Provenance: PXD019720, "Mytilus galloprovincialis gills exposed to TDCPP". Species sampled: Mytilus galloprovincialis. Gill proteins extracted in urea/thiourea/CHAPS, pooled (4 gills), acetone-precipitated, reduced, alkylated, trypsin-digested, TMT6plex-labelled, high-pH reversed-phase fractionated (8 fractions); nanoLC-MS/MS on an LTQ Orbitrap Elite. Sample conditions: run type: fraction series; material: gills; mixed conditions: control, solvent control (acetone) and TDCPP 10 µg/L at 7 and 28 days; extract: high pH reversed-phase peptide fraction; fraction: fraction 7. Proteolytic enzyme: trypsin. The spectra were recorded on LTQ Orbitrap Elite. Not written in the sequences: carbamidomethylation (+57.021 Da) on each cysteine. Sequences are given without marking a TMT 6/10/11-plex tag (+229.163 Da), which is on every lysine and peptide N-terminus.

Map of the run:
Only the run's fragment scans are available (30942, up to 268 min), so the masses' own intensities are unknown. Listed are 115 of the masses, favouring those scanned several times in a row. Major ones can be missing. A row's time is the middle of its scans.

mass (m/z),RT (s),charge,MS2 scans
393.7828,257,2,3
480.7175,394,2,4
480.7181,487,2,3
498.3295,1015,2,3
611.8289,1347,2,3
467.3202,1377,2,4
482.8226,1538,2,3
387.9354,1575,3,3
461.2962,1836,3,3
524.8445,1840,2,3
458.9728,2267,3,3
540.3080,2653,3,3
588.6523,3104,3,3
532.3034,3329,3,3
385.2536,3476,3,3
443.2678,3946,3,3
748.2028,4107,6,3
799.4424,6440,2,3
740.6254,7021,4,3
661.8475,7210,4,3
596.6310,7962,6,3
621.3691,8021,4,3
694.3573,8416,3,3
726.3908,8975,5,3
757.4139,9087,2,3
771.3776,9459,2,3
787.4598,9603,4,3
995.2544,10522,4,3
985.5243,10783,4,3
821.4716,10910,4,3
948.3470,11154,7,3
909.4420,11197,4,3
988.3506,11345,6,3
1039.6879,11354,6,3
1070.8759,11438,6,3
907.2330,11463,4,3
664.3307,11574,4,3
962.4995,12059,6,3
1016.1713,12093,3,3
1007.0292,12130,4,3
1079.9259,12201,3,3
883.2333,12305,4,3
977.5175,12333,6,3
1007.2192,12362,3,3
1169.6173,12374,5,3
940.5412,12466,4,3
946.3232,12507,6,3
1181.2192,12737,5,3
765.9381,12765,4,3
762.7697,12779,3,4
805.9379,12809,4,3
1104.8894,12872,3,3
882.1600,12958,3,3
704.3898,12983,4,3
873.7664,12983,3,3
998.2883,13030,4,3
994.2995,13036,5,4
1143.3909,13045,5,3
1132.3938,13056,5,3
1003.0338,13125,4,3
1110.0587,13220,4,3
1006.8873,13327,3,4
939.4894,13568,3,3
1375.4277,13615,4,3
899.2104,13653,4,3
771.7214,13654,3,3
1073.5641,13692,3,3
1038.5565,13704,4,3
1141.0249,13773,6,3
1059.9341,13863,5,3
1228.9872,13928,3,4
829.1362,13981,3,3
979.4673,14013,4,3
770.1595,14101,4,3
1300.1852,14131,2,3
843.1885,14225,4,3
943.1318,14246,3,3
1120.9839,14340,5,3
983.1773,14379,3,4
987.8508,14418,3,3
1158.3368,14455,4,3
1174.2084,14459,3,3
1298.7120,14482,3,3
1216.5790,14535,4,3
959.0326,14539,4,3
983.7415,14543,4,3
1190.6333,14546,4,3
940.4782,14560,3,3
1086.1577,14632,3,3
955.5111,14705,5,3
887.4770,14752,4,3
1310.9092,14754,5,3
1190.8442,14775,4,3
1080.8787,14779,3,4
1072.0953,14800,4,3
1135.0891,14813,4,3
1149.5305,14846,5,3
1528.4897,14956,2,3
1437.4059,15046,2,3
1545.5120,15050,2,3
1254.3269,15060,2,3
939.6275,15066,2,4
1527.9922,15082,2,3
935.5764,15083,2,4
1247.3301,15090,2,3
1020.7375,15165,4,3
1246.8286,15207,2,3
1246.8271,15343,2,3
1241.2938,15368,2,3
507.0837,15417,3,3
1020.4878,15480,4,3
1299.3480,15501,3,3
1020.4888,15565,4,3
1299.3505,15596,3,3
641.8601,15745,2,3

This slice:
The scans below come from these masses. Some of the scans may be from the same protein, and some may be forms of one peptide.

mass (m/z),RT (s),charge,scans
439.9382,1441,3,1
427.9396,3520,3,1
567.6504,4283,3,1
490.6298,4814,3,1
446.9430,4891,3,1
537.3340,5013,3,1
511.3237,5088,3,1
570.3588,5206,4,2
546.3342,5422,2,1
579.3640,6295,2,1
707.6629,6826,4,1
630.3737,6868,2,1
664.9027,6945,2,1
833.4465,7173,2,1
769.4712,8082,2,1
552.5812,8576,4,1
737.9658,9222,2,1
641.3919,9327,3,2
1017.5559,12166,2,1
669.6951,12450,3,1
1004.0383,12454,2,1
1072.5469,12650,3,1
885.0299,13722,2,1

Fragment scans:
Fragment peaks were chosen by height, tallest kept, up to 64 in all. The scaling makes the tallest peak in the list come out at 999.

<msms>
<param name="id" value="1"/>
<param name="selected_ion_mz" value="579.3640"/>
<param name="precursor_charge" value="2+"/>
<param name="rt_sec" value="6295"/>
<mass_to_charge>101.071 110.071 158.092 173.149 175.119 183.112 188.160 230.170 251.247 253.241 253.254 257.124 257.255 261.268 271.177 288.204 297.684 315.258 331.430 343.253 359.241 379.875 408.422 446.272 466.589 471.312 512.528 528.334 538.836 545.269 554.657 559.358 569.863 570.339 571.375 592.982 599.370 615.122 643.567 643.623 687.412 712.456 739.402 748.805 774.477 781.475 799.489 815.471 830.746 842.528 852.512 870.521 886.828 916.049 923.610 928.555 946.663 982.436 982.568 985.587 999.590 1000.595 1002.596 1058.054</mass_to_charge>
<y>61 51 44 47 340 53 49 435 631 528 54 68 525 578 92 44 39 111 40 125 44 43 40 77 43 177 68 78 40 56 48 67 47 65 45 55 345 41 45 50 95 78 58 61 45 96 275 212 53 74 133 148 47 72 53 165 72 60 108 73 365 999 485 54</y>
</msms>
Proposed peptide: LQQLSAIR (firm)
Protein: Myosin heavy chain (MGAL_10B062845, A0A8B6EPW8)
Assignments: 101.07 (imm Q), 158.09 (y1-NH3), 175.12 (y1), 230.17 (intact tag), 271.18 (y2-NH3), 288.20 (y2), 315.26 (a1), 343.25 (b1), 359.24 (y3), 446.27 (y4), 471.31 (b2), 559.36 (y5), 571.38 (a3), 599.37 (b3), 687.41 (y6), 712.46 (b4), 781.48 (b5-H2O), 799.49 (b5), 815.47 (y7), 842.53 (a6), 852.51 (b6-H2O), 870.52 (b6)

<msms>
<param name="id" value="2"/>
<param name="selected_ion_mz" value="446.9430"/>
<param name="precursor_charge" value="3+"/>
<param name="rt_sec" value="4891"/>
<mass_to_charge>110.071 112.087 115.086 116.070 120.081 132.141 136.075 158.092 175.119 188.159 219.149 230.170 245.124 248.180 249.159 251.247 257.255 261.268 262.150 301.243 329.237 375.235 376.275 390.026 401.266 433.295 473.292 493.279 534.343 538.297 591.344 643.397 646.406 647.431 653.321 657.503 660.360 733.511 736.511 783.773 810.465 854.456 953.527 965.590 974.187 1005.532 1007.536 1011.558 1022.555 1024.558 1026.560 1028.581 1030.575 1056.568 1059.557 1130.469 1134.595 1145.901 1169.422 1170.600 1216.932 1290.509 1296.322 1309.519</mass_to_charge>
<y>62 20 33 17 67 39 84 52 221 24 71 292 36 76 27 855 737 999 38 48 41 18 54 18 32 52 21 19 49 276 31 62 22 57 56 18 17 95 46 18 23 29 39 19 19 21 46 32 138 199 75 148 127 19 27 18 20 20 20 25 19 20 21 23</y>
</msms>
Proposed peptide: VKDYLSR (firm)
Protein: UTP--glucose-1-phosphate uridylyltransferase (MGAL_10B071031, A0A8B6ET33)
Assignments: 112.09 (imm R-NH3), 136.08 (imm Y), 158.09 (y1-NH3), 175.12 (y1), 230.17 (intact tag), 245.12 (y2-NH3), 262.15 (y2), 301.24 (a1), 329.24 (b1), 375.24 (y3), 401.27 (b3(2+)), 538.30 (y4), 653.32 (y5)

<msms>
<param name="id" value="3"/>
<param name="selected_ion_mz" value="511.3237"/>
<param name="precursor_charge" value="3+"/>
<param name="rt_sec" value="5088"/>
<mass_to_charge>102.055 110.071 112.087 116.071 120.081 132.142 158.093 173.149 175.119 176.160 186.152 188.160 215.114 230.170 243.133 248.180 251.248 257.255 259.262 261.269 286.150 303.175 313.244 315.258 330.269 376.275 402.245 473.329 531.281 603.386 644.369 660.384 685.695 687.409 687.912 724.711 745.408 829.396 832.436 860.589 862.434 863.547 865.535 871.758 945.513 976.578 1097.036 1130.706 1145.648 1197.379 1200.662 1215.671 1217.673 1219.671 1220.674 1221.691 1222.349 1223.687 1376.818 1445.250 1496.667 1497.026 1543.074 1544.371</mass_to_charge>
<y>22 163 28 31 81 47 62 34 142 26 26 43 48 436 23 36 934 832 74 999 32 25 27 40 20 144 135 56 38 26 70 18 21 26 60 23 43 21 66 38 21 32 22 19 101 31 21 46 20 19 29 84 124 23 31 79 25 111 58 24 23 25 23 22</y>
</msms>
Proposed peptide: KLSTLEVAGR (good)
Protein: WD repeat-containing protein 35 (MGAL_10B057887, A0A8B6BT49)
Assignments: 102.06 (imm E), 112.09 (imm R-NH3), 158.09 (y1-NH3), 175.12 (y1), 215.11 (y2-NH3), 230.17 (intact tag), 286.15 (y3-NH3), 303.18 (y3), 402.25 (y4), 531.28 (y5), 644.37 (y6), 745.41 (y7), 832.44 (y8), 945.51 (y9), 1130.71 (b6)

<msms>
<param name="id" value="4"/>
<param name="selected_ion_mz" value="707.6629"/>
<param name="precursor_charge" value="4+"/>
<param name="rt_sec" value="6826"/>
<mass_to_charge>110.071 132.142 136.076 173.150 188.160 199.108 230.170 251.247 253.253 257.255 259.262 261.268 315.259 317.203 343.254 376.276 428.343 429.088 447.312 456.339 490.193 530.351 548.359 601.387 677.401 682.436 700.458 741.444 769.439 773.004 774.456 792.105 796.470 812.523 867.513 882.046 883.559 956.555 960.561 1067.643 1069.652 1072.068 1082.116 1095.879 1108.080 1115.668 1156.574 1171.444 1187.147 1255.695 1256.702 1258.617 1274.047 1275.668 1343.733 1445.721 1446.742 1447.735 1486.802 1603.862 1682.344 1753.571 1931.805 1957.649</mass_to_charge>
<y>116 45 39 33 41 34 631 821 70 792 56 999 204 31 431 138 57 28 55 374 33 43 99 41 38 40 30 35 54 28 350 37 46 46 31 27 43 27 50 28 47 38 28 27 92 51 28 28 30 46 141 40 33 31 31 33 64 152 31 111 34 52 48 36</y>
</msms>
Proposed peptide: LLPEGGAKPYNDLARPETAK (firm)
Protein: UTP--glucose-1-phosphate uridylyltransferase (MGAL_10B071031, A0A8B6ET33)
Assignments: 136.08 (imm Y), 230.17 (intact tag), 315.26 (a1), 343.25 (b1), 376.28 (y1), 428.34 (a2), 447.31 (y2), 456.34 (b2), 490.19 (internal PYND), 530.35 (y3-H2O), 548.36 (y3), 677.40 (y4), 682.44 (b4), 769.44 (internal PEGGAK), 774.46 (y5), 796.47 (b6), 867.51 (b7), 1603.86 (y12)

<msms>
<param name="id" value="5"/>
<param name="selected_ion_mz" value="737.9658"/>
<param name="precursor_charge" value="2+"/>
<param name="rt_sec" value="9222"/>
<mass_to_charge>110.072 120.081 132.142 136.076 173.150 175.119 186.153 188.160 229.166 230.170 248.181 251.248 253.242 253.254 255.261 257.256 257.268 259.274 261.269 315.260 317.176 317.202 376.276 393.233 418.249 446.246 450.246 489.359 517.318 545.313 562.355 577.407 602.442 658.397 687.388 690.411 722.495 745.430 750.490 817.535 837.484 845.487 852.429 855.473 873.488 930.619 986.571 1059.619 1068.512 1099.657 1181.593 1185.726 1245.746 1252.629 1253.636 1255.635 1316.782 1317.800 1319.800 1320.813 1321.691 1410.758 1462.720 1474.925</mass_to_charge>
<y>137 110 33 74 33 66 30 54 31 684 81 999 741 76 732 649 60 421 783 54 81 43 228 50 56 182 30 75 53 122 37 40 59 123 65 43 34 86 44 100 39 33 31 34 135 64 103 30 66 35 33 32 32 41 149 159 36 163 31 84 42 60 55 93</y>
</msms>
Proposed peptide: SEVLSQLLK (firm)
Protein: BTB/POZ domain-containing protein 16 (MGAL_10B092094, A0A8B6BHP5)
Assignments: 230.17 (intact tag), 317.20 (b1), 376.28 (y1), 418.25 (a2), 446.25 (b2), 489.36 (y2), 517.32 (a3), 545.31 (b3), 602.44 (y3), 658.40 (b4), 745.43 (b5), 817.54 (y5), 855.47 (b6-H2O), 873.49 (b6), 930.62 (y6), 986.57 (b7), 1099.66 (b8), 1474.93 (precursor)

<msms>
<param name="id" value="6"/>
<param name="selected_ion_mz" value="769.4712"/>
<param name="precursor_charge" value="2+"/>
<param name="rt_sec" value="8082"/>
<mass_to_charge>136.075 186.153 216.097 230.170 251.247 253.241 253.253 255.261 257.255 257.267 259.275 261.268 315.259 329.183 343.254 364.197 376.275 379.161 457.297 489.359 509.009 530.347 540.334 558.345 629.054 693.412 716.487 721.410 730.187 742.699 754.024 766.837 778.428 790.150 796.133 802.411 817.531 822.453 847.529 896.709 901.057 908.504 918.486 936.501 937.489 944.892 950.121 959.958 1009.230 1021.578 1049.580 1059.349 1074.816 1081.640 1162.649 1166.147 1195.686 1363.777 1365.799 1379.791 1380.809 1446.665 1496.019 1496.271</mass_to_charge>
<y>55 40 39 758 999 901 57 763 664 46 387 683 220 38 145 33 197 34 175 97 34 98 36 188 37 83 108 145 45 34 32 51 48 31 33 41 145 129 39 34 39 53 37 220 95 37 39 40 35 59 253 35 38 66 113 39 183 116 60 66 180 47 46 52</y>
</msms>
Proposed peptide: INTYTNLIK (firm)
Protein: Oligomycin sensitivity conferral protein (MGAL_10B052237, A0A8B6F8A8)
Assignments: 136.08 (imm Y), 230.17 (intact tag), 315.26 (a1), 329.18 (internal TNL), 343.25 (b1), 376.28 (y1), 379.16 (internal NTY), 457.30 (b2), 489.36 (y2), 530.35 (a3), 540.33 (b3-H2O), 558.35 (b3), 693.41 (a4), 716.49 (y4), 721.41 (b4), 817.53 (y5), 822.45 (b5), 908.50 (a6), 918.49 (b6-H2O), 936.50 (b6), 1049.58 (b7), 1081.64 (y7), 1195.69 (y8)

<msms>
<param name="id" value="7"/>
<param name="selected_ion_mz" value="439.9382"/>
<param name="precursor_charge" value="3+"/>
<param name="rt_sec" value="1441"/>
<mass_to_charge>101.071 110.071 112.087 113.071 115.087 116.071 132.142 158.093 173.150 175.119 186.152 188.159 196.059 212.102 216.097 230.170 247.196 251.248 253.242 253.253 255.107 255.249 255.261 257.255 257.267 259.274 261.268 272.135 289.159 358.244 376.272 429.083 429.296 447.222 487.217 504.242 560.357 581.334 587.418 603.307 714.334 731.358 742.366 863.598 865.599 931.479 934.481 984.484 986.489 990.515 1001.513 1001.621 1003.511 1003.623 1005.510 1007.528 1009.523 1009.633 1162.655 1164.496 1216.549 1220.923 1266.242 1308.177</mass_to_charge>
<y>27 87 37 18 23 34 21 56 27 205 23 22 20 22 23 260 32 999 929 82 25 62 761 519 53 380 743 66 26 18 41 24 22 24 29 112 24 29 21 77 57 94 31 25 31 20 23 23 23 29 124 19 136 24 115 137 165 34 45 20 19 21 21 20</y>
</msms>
Proposed peptide: KQVGGTNR (good)
Protein: BTB/POZ domain-containing protein 16 (MGAL_10B092094, A0A8B6BHP5)
Assignments: 101.07 (imm Q), 112.09 (imm R-NH3), 158.09 (y1-NH3), 175.12 (y1), 230.17 (intact tag), 272.14 (y2-NH3), 289.16 (y2), 358.24 (b2(2+)), 447.22 (y4), 487.22 (y5-NH3), 504.24 (y5), 587.42 (b1), 603.31 (y6), 714.33 (y7-NH3), 731.36 (y7)

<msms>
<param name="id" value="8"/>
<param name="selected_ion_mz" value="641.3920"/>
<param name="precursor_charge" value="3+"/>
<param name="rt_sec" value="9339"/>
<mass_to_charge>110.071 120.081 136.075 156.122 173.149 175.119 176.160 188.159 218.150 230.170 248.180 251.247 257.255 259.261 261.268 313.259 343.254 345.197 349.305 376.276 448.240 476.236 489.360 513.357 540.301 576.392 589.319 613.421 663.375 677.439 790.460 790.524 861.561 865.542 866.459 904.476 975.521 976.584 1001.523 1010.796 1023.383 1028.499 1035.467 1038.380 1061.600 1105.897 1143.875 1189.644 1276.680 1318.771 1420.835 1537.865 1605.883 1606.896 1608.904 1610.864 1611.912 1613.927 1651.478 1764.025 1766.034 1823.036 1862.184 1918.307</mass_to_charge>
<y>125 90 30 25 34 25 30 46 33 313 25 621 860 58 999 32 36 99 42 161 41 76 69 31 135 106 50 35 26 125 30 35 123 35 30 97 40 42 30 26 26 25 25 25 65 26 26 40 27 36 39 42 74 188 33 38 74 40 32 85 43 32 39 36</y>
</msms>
Proposed peptide: DMIKDALTSLK (firm)
Protein: Histone H1/5 (MGAL_10B007301, A0A8B6ETA9)
Assignments: 230.17 (intact tag), 345.20 (b1), 376.28 (y1), 448.24 (a2), 476.24 (b2), 489.36 (y2), 576.39 (y3), 589.32 (b3), 677.44 (y4), 790.52 (y5), 861.56 (y6), 976.58 (y7), 1061.60 (b5)

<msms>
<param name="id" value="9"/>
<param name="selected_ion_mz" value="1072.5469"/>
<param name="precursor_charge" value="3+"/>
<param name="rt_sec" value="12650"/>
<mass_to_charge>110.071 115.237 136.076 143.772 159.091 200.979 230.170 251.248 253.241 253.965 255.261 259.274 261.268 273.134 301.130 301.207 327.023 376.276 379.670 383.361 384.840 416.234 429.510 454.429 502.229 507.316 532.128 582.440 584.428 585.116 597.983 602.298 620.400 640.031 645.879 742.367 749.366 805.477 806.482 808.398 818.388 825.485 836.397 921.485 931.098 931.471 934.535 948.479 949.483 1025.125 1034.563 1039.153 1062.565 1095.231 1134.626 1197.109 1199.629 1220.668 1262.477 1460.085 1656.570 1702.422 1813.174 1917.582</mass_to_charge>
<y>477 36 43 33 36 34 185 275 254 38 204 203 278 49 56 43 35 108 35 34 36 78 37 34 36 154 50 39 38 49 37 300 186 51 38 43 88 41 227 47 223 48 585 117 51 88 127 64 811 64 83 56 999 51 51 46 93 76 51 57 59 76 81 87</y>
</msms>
Proposed peptide: ADADFSLIHYAGQVDYSAQQWLMK (firm)
Protein: Myosin heavy chain (MGAL_10B062845, A0A8B6EPW8)
Assignments: 110.07 (imm H), 136.08 (imm Y), 159.09 (imm W), 230.17 (intact tag), 273.13 (internal HY-CO), 301.13 (internal HY), 301.21 (b1), 376.28 (y1), 416.23 (b2), 507.32 (y2), 602.30 (b4), 620.40 (y3), 749.37 (b5), 806.48 (y4), 808.40 (a6), 818.39 (b6-H2O), 836.40 (b6), 921.49 (a7), 931.47 (b7-H2O), 934.54 (y5), 949.48 (b7), 1062.57 (b8), 1199.63 (b9), 1220.67 (y8)

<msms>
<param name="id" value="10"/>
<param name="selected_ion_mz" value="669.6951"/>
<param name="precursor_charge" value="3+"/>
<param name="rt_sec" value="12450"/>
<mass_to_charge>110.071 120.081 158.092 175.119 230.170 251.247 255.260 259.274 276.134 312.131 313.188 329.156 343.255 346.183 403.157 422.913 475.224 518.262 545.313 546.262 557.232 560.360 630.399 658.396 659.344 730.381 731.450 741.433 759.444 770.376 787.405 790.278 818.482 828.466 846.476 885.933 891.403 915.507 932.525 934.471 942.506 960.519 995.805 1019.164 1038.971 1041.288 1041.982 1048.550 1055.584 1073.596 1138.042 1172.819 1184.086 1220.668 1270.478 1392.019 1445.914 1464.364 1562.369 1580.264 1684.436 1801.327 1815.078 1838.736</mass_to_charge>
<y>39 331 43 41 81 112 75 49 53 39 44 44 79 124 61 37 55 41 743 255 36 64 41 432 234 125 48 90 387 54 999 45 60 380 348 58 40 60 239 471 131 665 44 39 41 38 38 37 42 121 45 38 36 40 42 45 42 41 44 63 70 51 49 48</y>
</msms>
Proposed peptide: LSDLTSNLFGALAENGR (firm)
Protein: Oligomycin sensitivity conferral protein (MGAL_10B052237, A0A8B6F8A8)
Assignments: 120.08 (imm F), 158.09 (y1-NH3), 175.12 (y1), 230.17 (intact tag), 276.13 (internal FGA), 313.19 (internal GALA), 329.16 (y3-NH3), 343.26 (b1), 346.18 (y3), 475.22 (y4), 545.31 (b3), 546.26 (y5), 630.40 (a4), 658.40 (b4), 659.34 (y6), 730.38 (y7), 731.45 (a5), 741.43 (b5-H2O), 759.44 (b5), 770.38 (y8-NH3), 787.41 (y8), 818.48 (a6), 828.47 (b6-H2O), 846.48 (b6), 932.53 (a7), 934.47 (y9), 942.51 (b7-H2O), 960.52 (b7), 1055.58 (b8-H2O), 1073.60 (b8), 1220.67 (b9)

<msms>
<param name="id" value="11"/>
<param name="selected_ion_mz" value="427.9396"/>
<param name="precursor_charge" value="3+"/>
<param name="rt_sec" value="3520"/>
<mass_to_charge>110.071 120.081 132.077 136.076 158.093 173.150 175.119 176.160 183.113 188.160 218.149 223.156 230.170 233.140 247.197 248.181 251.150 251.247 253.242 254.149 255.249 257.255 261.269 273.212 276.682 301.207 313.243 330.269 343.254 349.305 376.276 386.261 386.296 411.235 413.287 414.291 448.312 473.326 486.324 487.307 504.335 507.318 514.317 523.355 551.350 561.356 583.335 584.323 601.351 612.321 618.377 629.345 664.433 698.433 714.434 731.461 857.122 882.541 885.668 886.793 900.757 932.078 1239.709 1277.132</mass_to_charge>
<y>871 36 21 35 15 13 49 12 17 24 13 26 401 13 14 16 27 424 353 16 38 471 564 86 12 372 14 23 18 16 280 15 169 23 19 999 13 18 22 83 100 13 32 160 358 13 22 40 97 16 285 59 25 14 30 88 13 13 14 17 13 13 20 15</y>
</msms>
Proposed peptide: AIHLNQK (tentative); else ALHLNQK (tentative)
Protein: Regulator of microtubule dynamics protein (MGAL_10B092231B, A0A8B6FYY5)
Assignments for the leading candidate: 110.07 (imm H), 223.16 (internal IH-CO), 230.17 (intact tag), 251.15 (internal IH), 273.21 (a1), 301.21 (b1), 376.28 (y1), 386.30 (a2), 414.29 (b2), 486.32 (y2-H2O), 487.31 (y2-NH3), 504.34 (y2), 523.36 (a3), 551.35 (b3), 601.35 (y3-NH3), 618.38 (y3), 664.43 (b4), 714.43 (y4-NH3), 731.46 (y4)

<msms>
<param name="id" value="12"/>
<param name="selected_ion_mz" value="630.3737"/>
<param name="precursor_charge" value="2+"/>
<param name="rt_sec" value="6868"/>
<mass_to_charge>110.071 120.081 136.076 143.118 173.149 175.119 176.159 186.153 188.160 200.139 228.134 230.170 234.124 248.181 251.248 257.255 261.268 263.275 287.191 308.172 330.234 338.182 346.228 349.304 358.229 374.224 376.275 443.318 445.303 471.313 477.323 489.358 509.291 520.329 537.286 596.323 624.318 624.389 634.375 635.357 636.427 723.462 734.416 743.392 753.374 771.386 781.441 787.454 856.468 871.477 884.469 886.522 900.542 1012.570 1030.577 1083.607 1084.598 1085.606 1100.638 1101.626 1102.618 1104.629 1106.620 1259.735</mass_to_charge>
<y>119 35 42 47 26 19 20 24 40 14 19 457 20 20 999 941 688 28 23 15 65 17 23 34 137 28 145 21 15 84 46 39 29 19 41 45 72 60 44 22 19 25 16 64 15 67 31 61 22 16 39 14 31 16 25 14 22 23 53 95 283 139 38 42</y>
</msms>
Proposed peptide: GSYSFLK (good)
Protein: Spermine oxidase (MGAL_10B054901, A0A8B6E0P0)
Assignments: 120.08 (imm F), 136.08 (imm Y), 230.17 (intact tag), 287.19 (b1), 346.23 (a2), 374.22 (b2), 376.28 (y1), 489.36 (y2), 509.29 (a3), 537.29 (b3), 596.32 (a4), 624.32 (b4), 636.43 (y3), 723.46 (y4), 743.39 (a5), 753.37 (b5-H2O), 771.39 (b5), 884.47 (b6), 886.52 (y5), 1259.74 (precursor)

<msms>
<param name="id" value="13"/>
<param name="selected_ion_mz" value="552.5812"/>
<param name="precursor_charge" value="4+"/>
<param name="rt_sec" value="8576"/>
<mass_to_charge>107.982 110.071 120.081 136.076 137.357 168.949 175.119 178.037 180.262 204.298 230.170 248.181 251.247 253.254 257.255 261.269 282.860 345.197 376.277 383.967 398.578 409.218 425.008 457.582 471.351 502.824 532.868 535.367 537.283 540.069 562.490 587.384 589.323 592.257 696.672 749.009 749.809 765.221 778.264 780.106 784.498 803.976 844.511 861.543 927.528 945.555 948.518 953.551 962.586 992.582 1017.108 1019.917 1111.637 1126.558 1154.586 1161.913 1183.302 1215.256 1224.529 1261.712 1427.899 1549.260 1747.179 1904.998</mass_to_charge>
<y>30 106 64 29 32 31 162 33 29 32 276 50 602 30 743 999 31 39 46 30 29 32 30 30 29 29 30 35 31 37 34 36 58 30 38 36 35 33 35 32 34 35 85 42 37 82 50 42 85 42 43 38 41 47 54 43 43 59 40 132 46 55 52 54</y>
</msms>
Against scan 8, this peptide measures about 285.14 Da heavier. The peaks in common include scan 8's b1 and b3. Moved by the same mass: scan 8's y3 to 861.54 (y5 here), y4 to 962.59 (y6 here), y7 to 1261.71 (y9 here).
Proposed peptide: DMIKDALTSLKER (good)
Protein: Histone H1/5 (MGAL_10B007301, A0A8B6ETA9)
Assignments: 175.12 (y1), 230.17 (intact tag), 345.20 (b1), 589.32 (b3), 844.51 (y5-NH3), 861.54 (y5), 945.56 (y6-NH3), 962.59 (y6), 1017.11 (b12(2+)), 1261.71 (y9)

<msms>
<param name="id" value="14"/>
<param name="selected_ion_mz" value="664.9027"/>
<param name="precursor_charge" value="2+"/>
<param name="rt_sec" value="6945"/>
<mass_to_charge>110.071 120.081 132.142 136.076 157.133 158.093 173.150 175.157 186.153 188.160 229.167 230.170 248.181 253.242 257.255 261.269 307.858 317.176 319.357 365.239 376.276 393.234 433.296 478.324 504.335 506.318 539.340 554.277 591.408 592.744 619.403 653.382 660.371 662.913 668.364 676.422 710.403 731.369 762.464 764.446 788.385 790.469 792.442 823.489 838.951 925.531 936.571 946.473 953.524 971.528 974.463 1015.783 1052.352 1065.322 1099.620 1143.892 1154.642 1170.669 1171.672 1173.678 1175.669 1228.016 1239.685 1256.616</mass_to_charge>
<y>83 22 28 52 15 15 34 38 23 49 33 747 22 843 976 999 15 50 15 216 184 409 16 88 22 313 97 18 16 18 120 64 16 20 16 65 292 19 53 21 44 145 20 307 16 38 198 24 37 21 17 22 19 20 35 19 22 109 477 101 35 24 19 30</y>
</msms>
Proposed peptide: YIIGNYK (firm)
Protein: Histone H1/5 (MGAL_10B007301, A0A8B6ETA9)
Assignments: 136.08 (imm Y), 230.17 (intact tag), 365.24 (a1), 376.28 (y1), 393.23 (b1), 478.32 (a2), 506.32 (b2), 539.34 (y2), 591.41 (a3), 619.40 (b3), 653.38 (y3), 676.42 (b4), 710.40 (y4), 790.47 (b5), 823.49 (y5), 925.53 (a6), 936.57 (y6), 953.52 (b6)

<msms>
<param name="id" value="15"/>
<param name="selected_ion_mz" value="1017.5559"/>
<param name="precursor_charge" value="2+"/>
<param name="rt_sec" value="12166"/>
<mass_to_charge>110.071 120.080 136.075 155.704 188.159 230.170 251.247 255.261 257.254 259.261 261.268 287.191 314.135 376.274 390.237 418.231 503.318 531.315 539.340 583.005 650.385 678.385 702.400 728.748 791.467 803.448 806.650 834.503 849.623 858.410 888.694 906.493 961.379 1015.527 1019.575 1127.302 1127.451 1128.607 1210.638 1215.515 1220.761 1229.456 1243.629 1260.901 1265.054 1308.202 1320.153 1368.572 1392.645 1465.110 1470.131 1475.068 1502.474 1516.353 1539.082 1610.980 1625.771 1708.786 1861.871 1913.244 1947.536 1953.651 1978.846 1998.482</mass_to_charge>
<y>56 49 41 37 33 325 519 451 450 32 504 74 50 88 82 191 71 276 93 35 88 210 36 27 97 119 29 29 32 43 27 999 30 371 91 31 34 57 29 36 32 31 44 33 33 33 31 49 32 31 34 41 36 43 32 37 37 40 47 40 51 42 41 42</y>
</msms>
Proposed peptide: GMLFLDIPDTYYK (firm)
Protein: 4-hydroxyphenylpyruvate dioxygenase (MGAL_10B086676, A0A8B6BF89)
Assignments: 120.08 (imm F), 136.08 (imm Y), 230.17 (intact tag), 287.19 (b1), 314.14 (internal PDT), 376.27 (y1), 390.24 (a2), 418.23 (b2), 503.32 (a3), 531.32 (b3), 539.34 (y2), 650.39 (a4), 678.39 (b4), 702.40 (y3), 791.47 (b5), 803.45 (y4), 906.49 (b6), 1015.53 (y6), 1019.58 (b7), 1128.61 (y7), 1243.63 (y8)

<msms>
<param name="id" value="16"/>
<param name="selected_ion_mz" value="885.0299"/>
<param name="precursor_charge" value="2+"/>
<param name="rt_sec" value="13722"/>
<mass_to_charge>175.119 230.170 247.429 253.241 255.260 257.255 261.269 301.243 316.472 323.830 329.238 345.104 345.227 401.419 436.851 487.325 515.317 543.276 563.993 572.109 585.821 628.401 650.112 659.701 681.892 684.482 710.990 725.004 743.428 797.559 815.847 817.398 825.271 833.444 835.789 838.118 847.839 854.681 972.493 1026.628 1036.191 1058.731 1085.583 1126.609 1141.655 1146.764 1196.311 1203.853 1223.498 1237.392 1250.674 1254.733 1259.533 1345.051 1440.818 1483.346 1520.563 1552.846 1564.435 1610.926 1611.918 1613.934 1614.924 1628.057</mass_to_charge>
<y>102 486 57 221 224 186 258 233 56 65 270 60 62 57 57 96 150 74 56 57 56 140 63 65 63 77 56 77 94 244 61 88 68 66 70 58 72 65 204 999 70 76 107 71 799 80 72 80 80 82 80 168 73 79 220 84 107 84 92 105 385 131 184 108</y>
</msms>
Proposed peptide: VWIN[Deamidated]GGDIILLGLR (firm)
Protein: Eukaryotic translation initiation factor 4C (MGAL_10B047813, A0A8B6ERN5)
Assignments: 175.12 (y1), 230.17 (intact tag), 301.24 (a1), 329.24 (b1), 345.10 (internal N[Deamidated]GGD), 345.23 (y3), 487.33 (a2), 515.32 (b2), 628.40 (b3), 684.48 (y6), 743.43 (b4), 797.56 (y7), 972.49 (b7), 1026.63 (y10), 1085.58 (b8), 1141.66 (y11), 1254.73 (y12), 1440.82 (y13)

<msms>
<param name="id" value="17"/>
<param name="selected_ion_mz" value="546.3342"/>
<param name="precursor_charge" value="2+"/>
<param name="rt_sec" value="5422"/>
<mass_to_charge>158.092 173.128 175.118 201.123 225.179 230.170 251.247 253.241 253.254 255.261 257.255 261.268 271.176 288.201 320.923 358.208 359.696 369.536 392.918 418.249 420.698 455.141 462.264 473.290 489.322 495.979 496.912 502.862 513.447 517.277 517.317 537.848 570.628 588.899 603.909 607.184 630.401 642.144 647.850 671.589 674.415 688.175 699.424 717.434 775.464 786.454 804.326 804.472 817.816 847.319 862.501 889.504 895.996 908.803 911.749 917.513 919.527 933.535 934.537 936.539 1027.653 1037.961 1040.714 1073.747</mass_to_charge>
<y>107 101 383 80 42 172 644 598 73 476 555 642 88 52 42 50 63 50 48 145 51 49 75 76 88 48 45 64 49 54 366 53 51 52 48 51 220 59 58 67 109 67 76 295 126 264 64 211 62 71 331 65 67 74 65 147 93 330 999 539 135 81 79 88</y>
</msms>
Proposed peptide: STVLSSLR (firm)
Protein: Myosin heavy chain (MGAL_10B062845, A0A8B6EPW8)
Assignments: 158.09 (y1-NH3), 175.12 (y1), 230.17 (intact tag), 271.18 (y2-NH3), 288.20 (y2), 358.21 (y3-NH3), 418.25 (b2), 462.26 (y4), 489.32 (a3), 517.32 (b3), 630.40 (b4), 674.42 (y6), 699.42 (b5-H2O), 717.43 (b5), 775.46 (y7), 786.45 (b6-H2O), 804.47 (b6)

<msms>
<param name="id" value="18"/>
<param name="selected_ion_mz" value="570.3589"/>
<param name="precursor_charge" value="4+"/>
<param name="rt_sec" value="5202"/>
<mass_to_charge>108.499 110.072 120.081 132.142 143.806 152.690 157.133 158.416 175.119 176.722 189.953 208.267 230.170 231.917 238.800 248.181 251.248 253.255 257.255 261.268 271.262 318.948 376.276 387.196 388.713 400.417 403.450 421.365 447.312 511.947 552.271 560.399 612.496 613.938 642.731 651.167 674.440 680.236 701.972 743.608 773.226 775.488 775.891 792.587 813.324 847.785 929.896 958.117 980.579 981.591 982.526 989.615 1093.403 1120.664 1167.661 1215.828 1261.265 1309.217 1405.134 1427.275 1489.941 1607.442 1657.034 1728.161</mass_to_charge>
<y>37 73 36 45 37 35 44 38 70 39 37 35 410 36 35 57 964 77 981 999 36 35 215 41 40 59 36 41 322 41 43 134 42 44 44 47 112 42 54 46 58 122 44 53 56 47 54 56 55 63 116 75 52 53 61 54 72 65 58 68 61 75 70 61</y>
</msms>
Proposed peptide: TEKKDTLTNIAK (good)
Protein: Oligomycin sensitivity conferral protein (MGAL_10B052237, A0A8B6F8A8)
Assignments: 230.17 (intact tag), 376.28 (y1), 447.31 (y2), 560.40 (y3), 674.44 (y4), 775.49 (y5), 989.62 (y7)

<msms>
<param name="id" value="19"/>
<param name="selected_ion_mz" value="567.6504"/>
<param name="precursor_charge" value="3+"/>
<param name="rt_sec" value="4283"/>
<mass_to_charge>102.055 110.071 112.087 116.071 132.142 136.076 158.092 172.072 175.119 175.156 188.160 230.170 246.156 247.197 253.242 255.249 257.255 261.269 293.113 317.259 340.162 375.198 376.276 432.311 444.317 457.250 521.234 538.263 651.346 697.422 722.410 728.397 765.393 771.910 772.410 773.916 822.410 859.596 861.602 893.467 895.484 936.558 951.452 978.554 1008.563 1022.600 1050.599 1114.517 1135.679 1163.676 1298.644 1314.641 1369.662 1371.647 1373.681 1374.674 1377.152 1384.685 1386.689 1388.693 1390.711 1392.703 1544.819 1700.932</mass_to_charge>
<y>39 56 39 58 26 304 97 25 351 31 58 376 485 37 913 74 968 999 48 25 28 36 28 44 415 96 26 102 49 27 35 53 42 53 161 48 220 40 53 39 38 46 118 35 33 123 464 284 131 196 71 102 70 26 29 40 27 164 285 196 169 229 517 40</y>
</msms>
Proposed peptide: KYEGNLYEAR (firm)
Protein: Myosin heavy chain (MGAL_10B062845, A0A8B6EPW8)
Assignments: 102.06 (imm E), 112.09 (imm R-NH3), 136.08 (imm Y), 158.09 (y1-NH3), 175.12 (y1), 230.17 (intact tag), 246.16 (y2), 375.20 (y3), 521.23 (y4-NH3), 538.26 (y4), 651.35 (y5), 728.40 (b8(2+)), 765.39 (y6), 822.41 (y7), 936.56 (b4), 951.45 (y8), 1022.60 (a5), 1050.60 (b5), 1114.52 (y9), 1163.68 (b6), 1700.93 (precursor)

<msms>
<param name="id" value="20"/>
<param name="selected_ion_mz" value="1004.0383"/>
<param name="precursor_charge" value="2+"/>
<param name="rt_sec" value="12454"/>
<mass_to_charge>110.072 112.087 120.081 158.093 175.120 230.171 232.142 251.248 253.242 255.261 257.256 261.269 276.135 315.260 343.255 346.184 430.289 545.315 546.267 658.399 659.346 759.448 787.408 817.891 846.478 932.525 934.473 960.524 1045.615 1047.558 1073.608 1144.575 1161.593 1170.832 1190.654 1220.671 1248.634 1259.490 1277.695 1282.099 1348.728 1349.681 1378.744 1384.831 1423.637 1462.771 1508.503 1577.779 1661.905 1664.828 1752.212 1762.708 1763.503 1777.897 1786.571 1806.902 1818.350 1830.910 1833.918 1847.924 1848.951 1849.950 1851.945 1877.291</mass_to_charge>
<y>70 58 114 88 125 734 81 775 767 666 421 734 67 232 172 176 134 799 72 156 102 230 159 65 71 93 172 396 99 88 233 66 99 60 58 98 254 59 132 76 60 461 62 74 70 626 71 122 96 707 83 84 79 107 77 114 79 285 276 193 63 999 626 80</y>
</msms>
Same neutral mass as scan 10, at another charge and at about the same time. The peaks in common include that scan's b8, b9, y1, y3, y5, y6, y8 and y9.
Proposed peptide: LSDLTSNLFGALAENGR (firm)
Protein: Oligomycin sensitivity conferral protein (MGAL_10B052237, A0A8B6F8A8)
Assignments: 112.09 (imm R-NH3), 120.08 (imm F), 158.09 (y1-NH3), 175.12 (y1), 230.17 (intact tag), 232.14 (y2), 276.14 (internal FGA), 315.26 (a1), 343.26 (b1), 346.18 (y3), 430.29 (b2), 545.32 (b3), 546.27 (y5), 658.40 (b4), 659.35 (y6), 759.45 (b5), 787.41 (y8), 846.48 (b6), 932.53 (a7), 934.47 (y9), 960.52 (b7), 1045.62 (a8), 1047.56 (y10), 1073.61 (b8), 1144.58 (y11-NH3), 1161.59 (y11), 1220.67 (b9), 1248.63 (y12), 1277.70 (b10), 1348.73 (b11), 1349.68 (y13), 1462.77 (y14), 1577.78 (y15), 1661.91 (b14), 1664.83 (y16)

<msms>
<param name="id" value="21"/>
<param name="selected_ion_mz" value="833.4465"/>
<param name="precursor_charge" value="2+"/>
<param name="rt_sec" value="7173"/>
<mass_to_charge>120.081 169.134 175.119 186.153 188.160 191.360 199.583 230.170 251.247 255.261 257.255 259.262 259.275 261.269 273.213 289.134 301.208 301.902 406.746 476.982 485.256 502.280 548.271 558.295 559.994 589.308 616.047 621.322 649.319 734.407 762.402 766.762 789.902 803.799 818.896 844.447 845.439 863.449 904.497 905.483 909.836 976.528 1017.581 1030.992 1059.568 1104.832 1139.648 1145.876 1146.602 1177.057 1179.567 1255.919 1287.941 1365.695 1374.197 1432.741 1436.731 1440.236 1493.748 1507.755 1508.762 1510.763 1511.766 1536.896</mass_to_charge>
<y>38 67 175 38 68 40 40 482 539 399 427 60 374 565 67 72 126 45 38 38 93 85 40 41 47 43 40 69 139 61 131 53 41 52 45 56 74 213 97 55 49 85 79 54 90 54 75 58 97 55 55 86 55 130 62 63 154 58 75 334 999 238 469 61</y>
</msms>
Proposed peptide: ASCTITLTSPVMR (firm)
Protein: Zinc finger RNA-binding protein (MGAL_10B066543, A0A8B6FFE1)
Assignments: 175.12 (y1), 230.17 (intact tag), 273.21 (a1), 289.13 (y2-NH3), 301.21 (b1), 485.26 (y4-NH3), 502.28 (y4), 548.27 (b3), 589.31 (y5), 621.32 (a4), 649.32 (b4), 734.41 (a5), 762.40 (b5), 845.44 (b6-H2O), 863.45 (b6), 904.50 (y8), 976.53 (b7), 1017.58 (y9), 1059.57 (b8-H2O), 1146.60 (b9-H2O), 1365.70 (y12)

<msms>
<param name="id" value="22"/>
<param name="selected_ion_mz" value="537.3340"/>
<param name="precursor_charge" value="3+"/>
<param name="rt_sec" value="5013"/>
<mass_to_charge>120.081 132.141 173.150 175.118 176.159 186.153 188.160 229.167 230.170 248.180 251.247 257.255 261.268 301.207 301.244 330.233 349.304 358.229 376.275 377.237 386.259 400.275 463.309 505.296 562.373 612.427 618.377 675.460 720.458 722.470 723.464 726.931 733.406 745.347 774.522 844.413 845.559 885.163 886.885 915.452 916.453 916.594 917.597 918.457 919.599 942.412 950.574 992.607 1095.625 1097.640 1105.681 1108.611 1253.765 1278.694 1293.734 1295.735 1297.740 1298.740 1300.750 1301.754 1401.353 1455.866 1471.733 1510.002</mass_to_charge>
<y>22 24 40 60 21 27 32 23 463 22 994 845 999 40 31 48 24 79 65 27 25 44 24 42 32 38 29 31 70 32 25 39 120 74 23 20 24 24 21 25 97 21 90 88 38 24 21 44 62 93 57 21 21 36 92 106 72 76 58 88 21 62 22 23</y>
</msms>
Proposed peptide: QFLDSGKK (good)
Protein: UTP--glucose-1-phosphate uridylyltransferase (MGAL_10B071031, A0A8B6ET33)
Assignments: 120.08 (imm F), 230.17 (intact tag), 330.23 (a1), 358.23 (b1), 376.28 (y1), 505.30 (b2), 618.38 (b3), 733.41 (b4), 992.61 (y5), 1105.68 (y6)

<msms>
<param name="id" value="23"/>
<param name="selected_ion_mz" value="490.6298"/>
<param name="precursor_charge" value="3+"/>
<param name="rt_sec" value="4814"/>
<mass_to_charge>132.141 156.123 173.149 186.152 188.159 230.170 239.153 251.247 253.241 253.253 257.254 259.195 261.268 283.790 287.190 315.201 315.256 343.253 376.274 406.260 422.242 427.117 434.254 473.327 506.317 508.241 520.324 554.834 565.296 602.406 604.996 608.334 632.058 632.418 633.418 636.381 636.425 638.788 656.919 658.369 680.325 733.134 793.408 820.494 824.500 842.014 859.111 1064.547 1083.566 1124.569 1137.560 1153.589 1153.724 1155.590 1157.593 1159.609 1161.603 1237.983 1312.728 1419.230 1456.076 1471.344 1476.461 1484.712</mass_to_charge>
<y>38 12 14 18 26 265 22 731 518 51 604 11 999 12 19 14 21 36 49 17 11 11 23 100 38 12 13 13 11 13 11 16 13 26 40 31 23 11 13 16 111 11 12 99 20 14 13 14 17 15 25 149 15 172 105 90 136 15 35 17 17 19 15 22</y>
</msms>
Proposed peptide: GFMDGKK (good)
Protein: Myosin heavy chain (MGAL_10B062845, A0A8B6EPW8)
Assignments: 230.17 (intact tag), 259.20 (a1), 287.19 (b1), 376.27 (y1), 406.26 (a2), 434.25 (b2), 565.30 (b3), 680.33 (b4)

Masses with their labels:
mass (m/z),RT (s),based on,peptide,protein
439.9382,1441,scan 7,KQVGGTNR,BTB/POZ domain-containing protein 16 (A0A8B6BHP5)
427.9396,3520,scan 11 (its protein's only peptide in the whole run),AIHLNQK (I or L uncertain),Regulator of microtubule dynamics protein (A0A8B6FYY5) (rests on one peptide)
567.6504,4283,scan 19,KYEGNLYEAR,Myosin heavy chain (A0A8B6EPW8)
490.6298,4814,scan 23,GFMDGKK,Myosin heavy chain (A0A8B6EPW8)
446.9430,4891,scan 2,VKDYLSR,UTP--glucose-1-phosphate uridylyltransferase (A0A8B6ET33)
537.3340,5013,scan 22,QFLDSGKK,UTP--glucose-1-phosphate uridylyltransferase (A0A8B6ET33)
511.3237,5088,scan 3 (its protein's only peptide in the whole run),KLSTLEVAGR,WD repeat-containing protein 35 (A0A8B6BT49) (rests on one peptide)
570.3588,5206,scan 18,TEKKDTLTNIAK,Oligomycin sensitivity conferral protein (A0A8B6F8A8)
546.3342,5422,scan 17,STVLSSLR,Myosin heavy chain (A0A8B6EPW8)
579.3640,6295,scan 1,LQQLSAIR,Myosin heavy chain (A0A8B6EPW8)
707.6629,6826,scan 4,LLPEGGAKPYNDLARPETAK,UTP--glucose-1-phosphate uridylyltransferase (A0A8B6ET33)
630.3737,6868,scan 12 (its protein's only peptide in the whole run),GSYSFLK,Spermine oxidase (A0A8B6E0P0) (rests on one peptide)
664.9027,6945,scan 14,YIIGNYK,Histone H1/5 (A0A8B6ETA9)
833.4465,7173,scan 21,ASCTITLTSPVMR,Zinc finger RNA-binding protein (A0A8B6FFE1)
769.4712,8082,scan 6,INTYTNLIK,Oligomycin sensitivity conferral protein (A0A8B6F8A8)
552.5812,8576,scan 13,DMIKDALTSLKER,Histone H1/5 (A0A8B6ETA9)
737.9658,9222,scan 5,SEVLSQLLK,BTB/POZ domain-containing protein 16 (A0A8B6BHP5)
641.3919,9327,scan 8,DMIKDALTSLK,Histone H1/5 (A0A8B6ETA9)
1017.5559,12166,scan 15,GMLFLDIPDTYYK,4-hydroxyphenylpyruvate dioxygenase (A0A8B6BF89)
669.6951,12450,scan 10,LSDLTSNLFGALAENGR,Oligomycin sensitivity conferral protein (A0A8B6F8A8)
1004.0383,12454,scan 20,LSDLTSNLFGALAENGR,Oligomycin sensitivity conferral protein (A0A8B6F8A8)
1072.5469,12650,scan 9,ADADFSLIHYAGQVDYSAQQWLMK,Myosin heavy chain (A0A8B6EPW8)
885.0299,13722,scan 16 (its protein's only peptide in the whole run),VWIN[Deamidated]GGDIILLGLR,Eukaryotic translation initiation factor 4C (A0A8B6ERN5) (rests on one peptide)

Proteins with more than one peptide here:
- Scans 1, 9, 17, 19 and 23: 5 peptides of Myosin heavy chain (MGAL_10B062845, A0A8B6EPW8). These scans cover residues 100-123, 264-270, 335-342, 714-723 and 1463-1470 of its 1489 residues.
- Scans 2, 4 and 22: 3 peptides of UTP--glucose-1-phosphate uridylyltransferase (MGAL_10B071031, A0A8B6ET33). These scans cover residues 95-114, 250-257 and 449-455 of its 518 residues.
- Scans 5 and 7: 2 peptides of BTB/POZ domain-containing protein 16 (MGAL_10B092094, A0A8B6BHP5). These scans cover residues 70-77 and 231-239 of its 750 residues.
- Scans 6, 10, 18 and 20: 3 peptides of Oligomycin sensitivity conferral protein (MGAL_10B052237, A0A8B6F8A8). These scans cover residues 82-93, 97-113 and 198-206 of its 209 residues.
- Scans 8, 13 and 14: 3 peptides of Histone H1/5 (MGAL_10B007301, A0A8B6ETA9). These scans cover residues 58-70 and 81-87 of its 204 residues.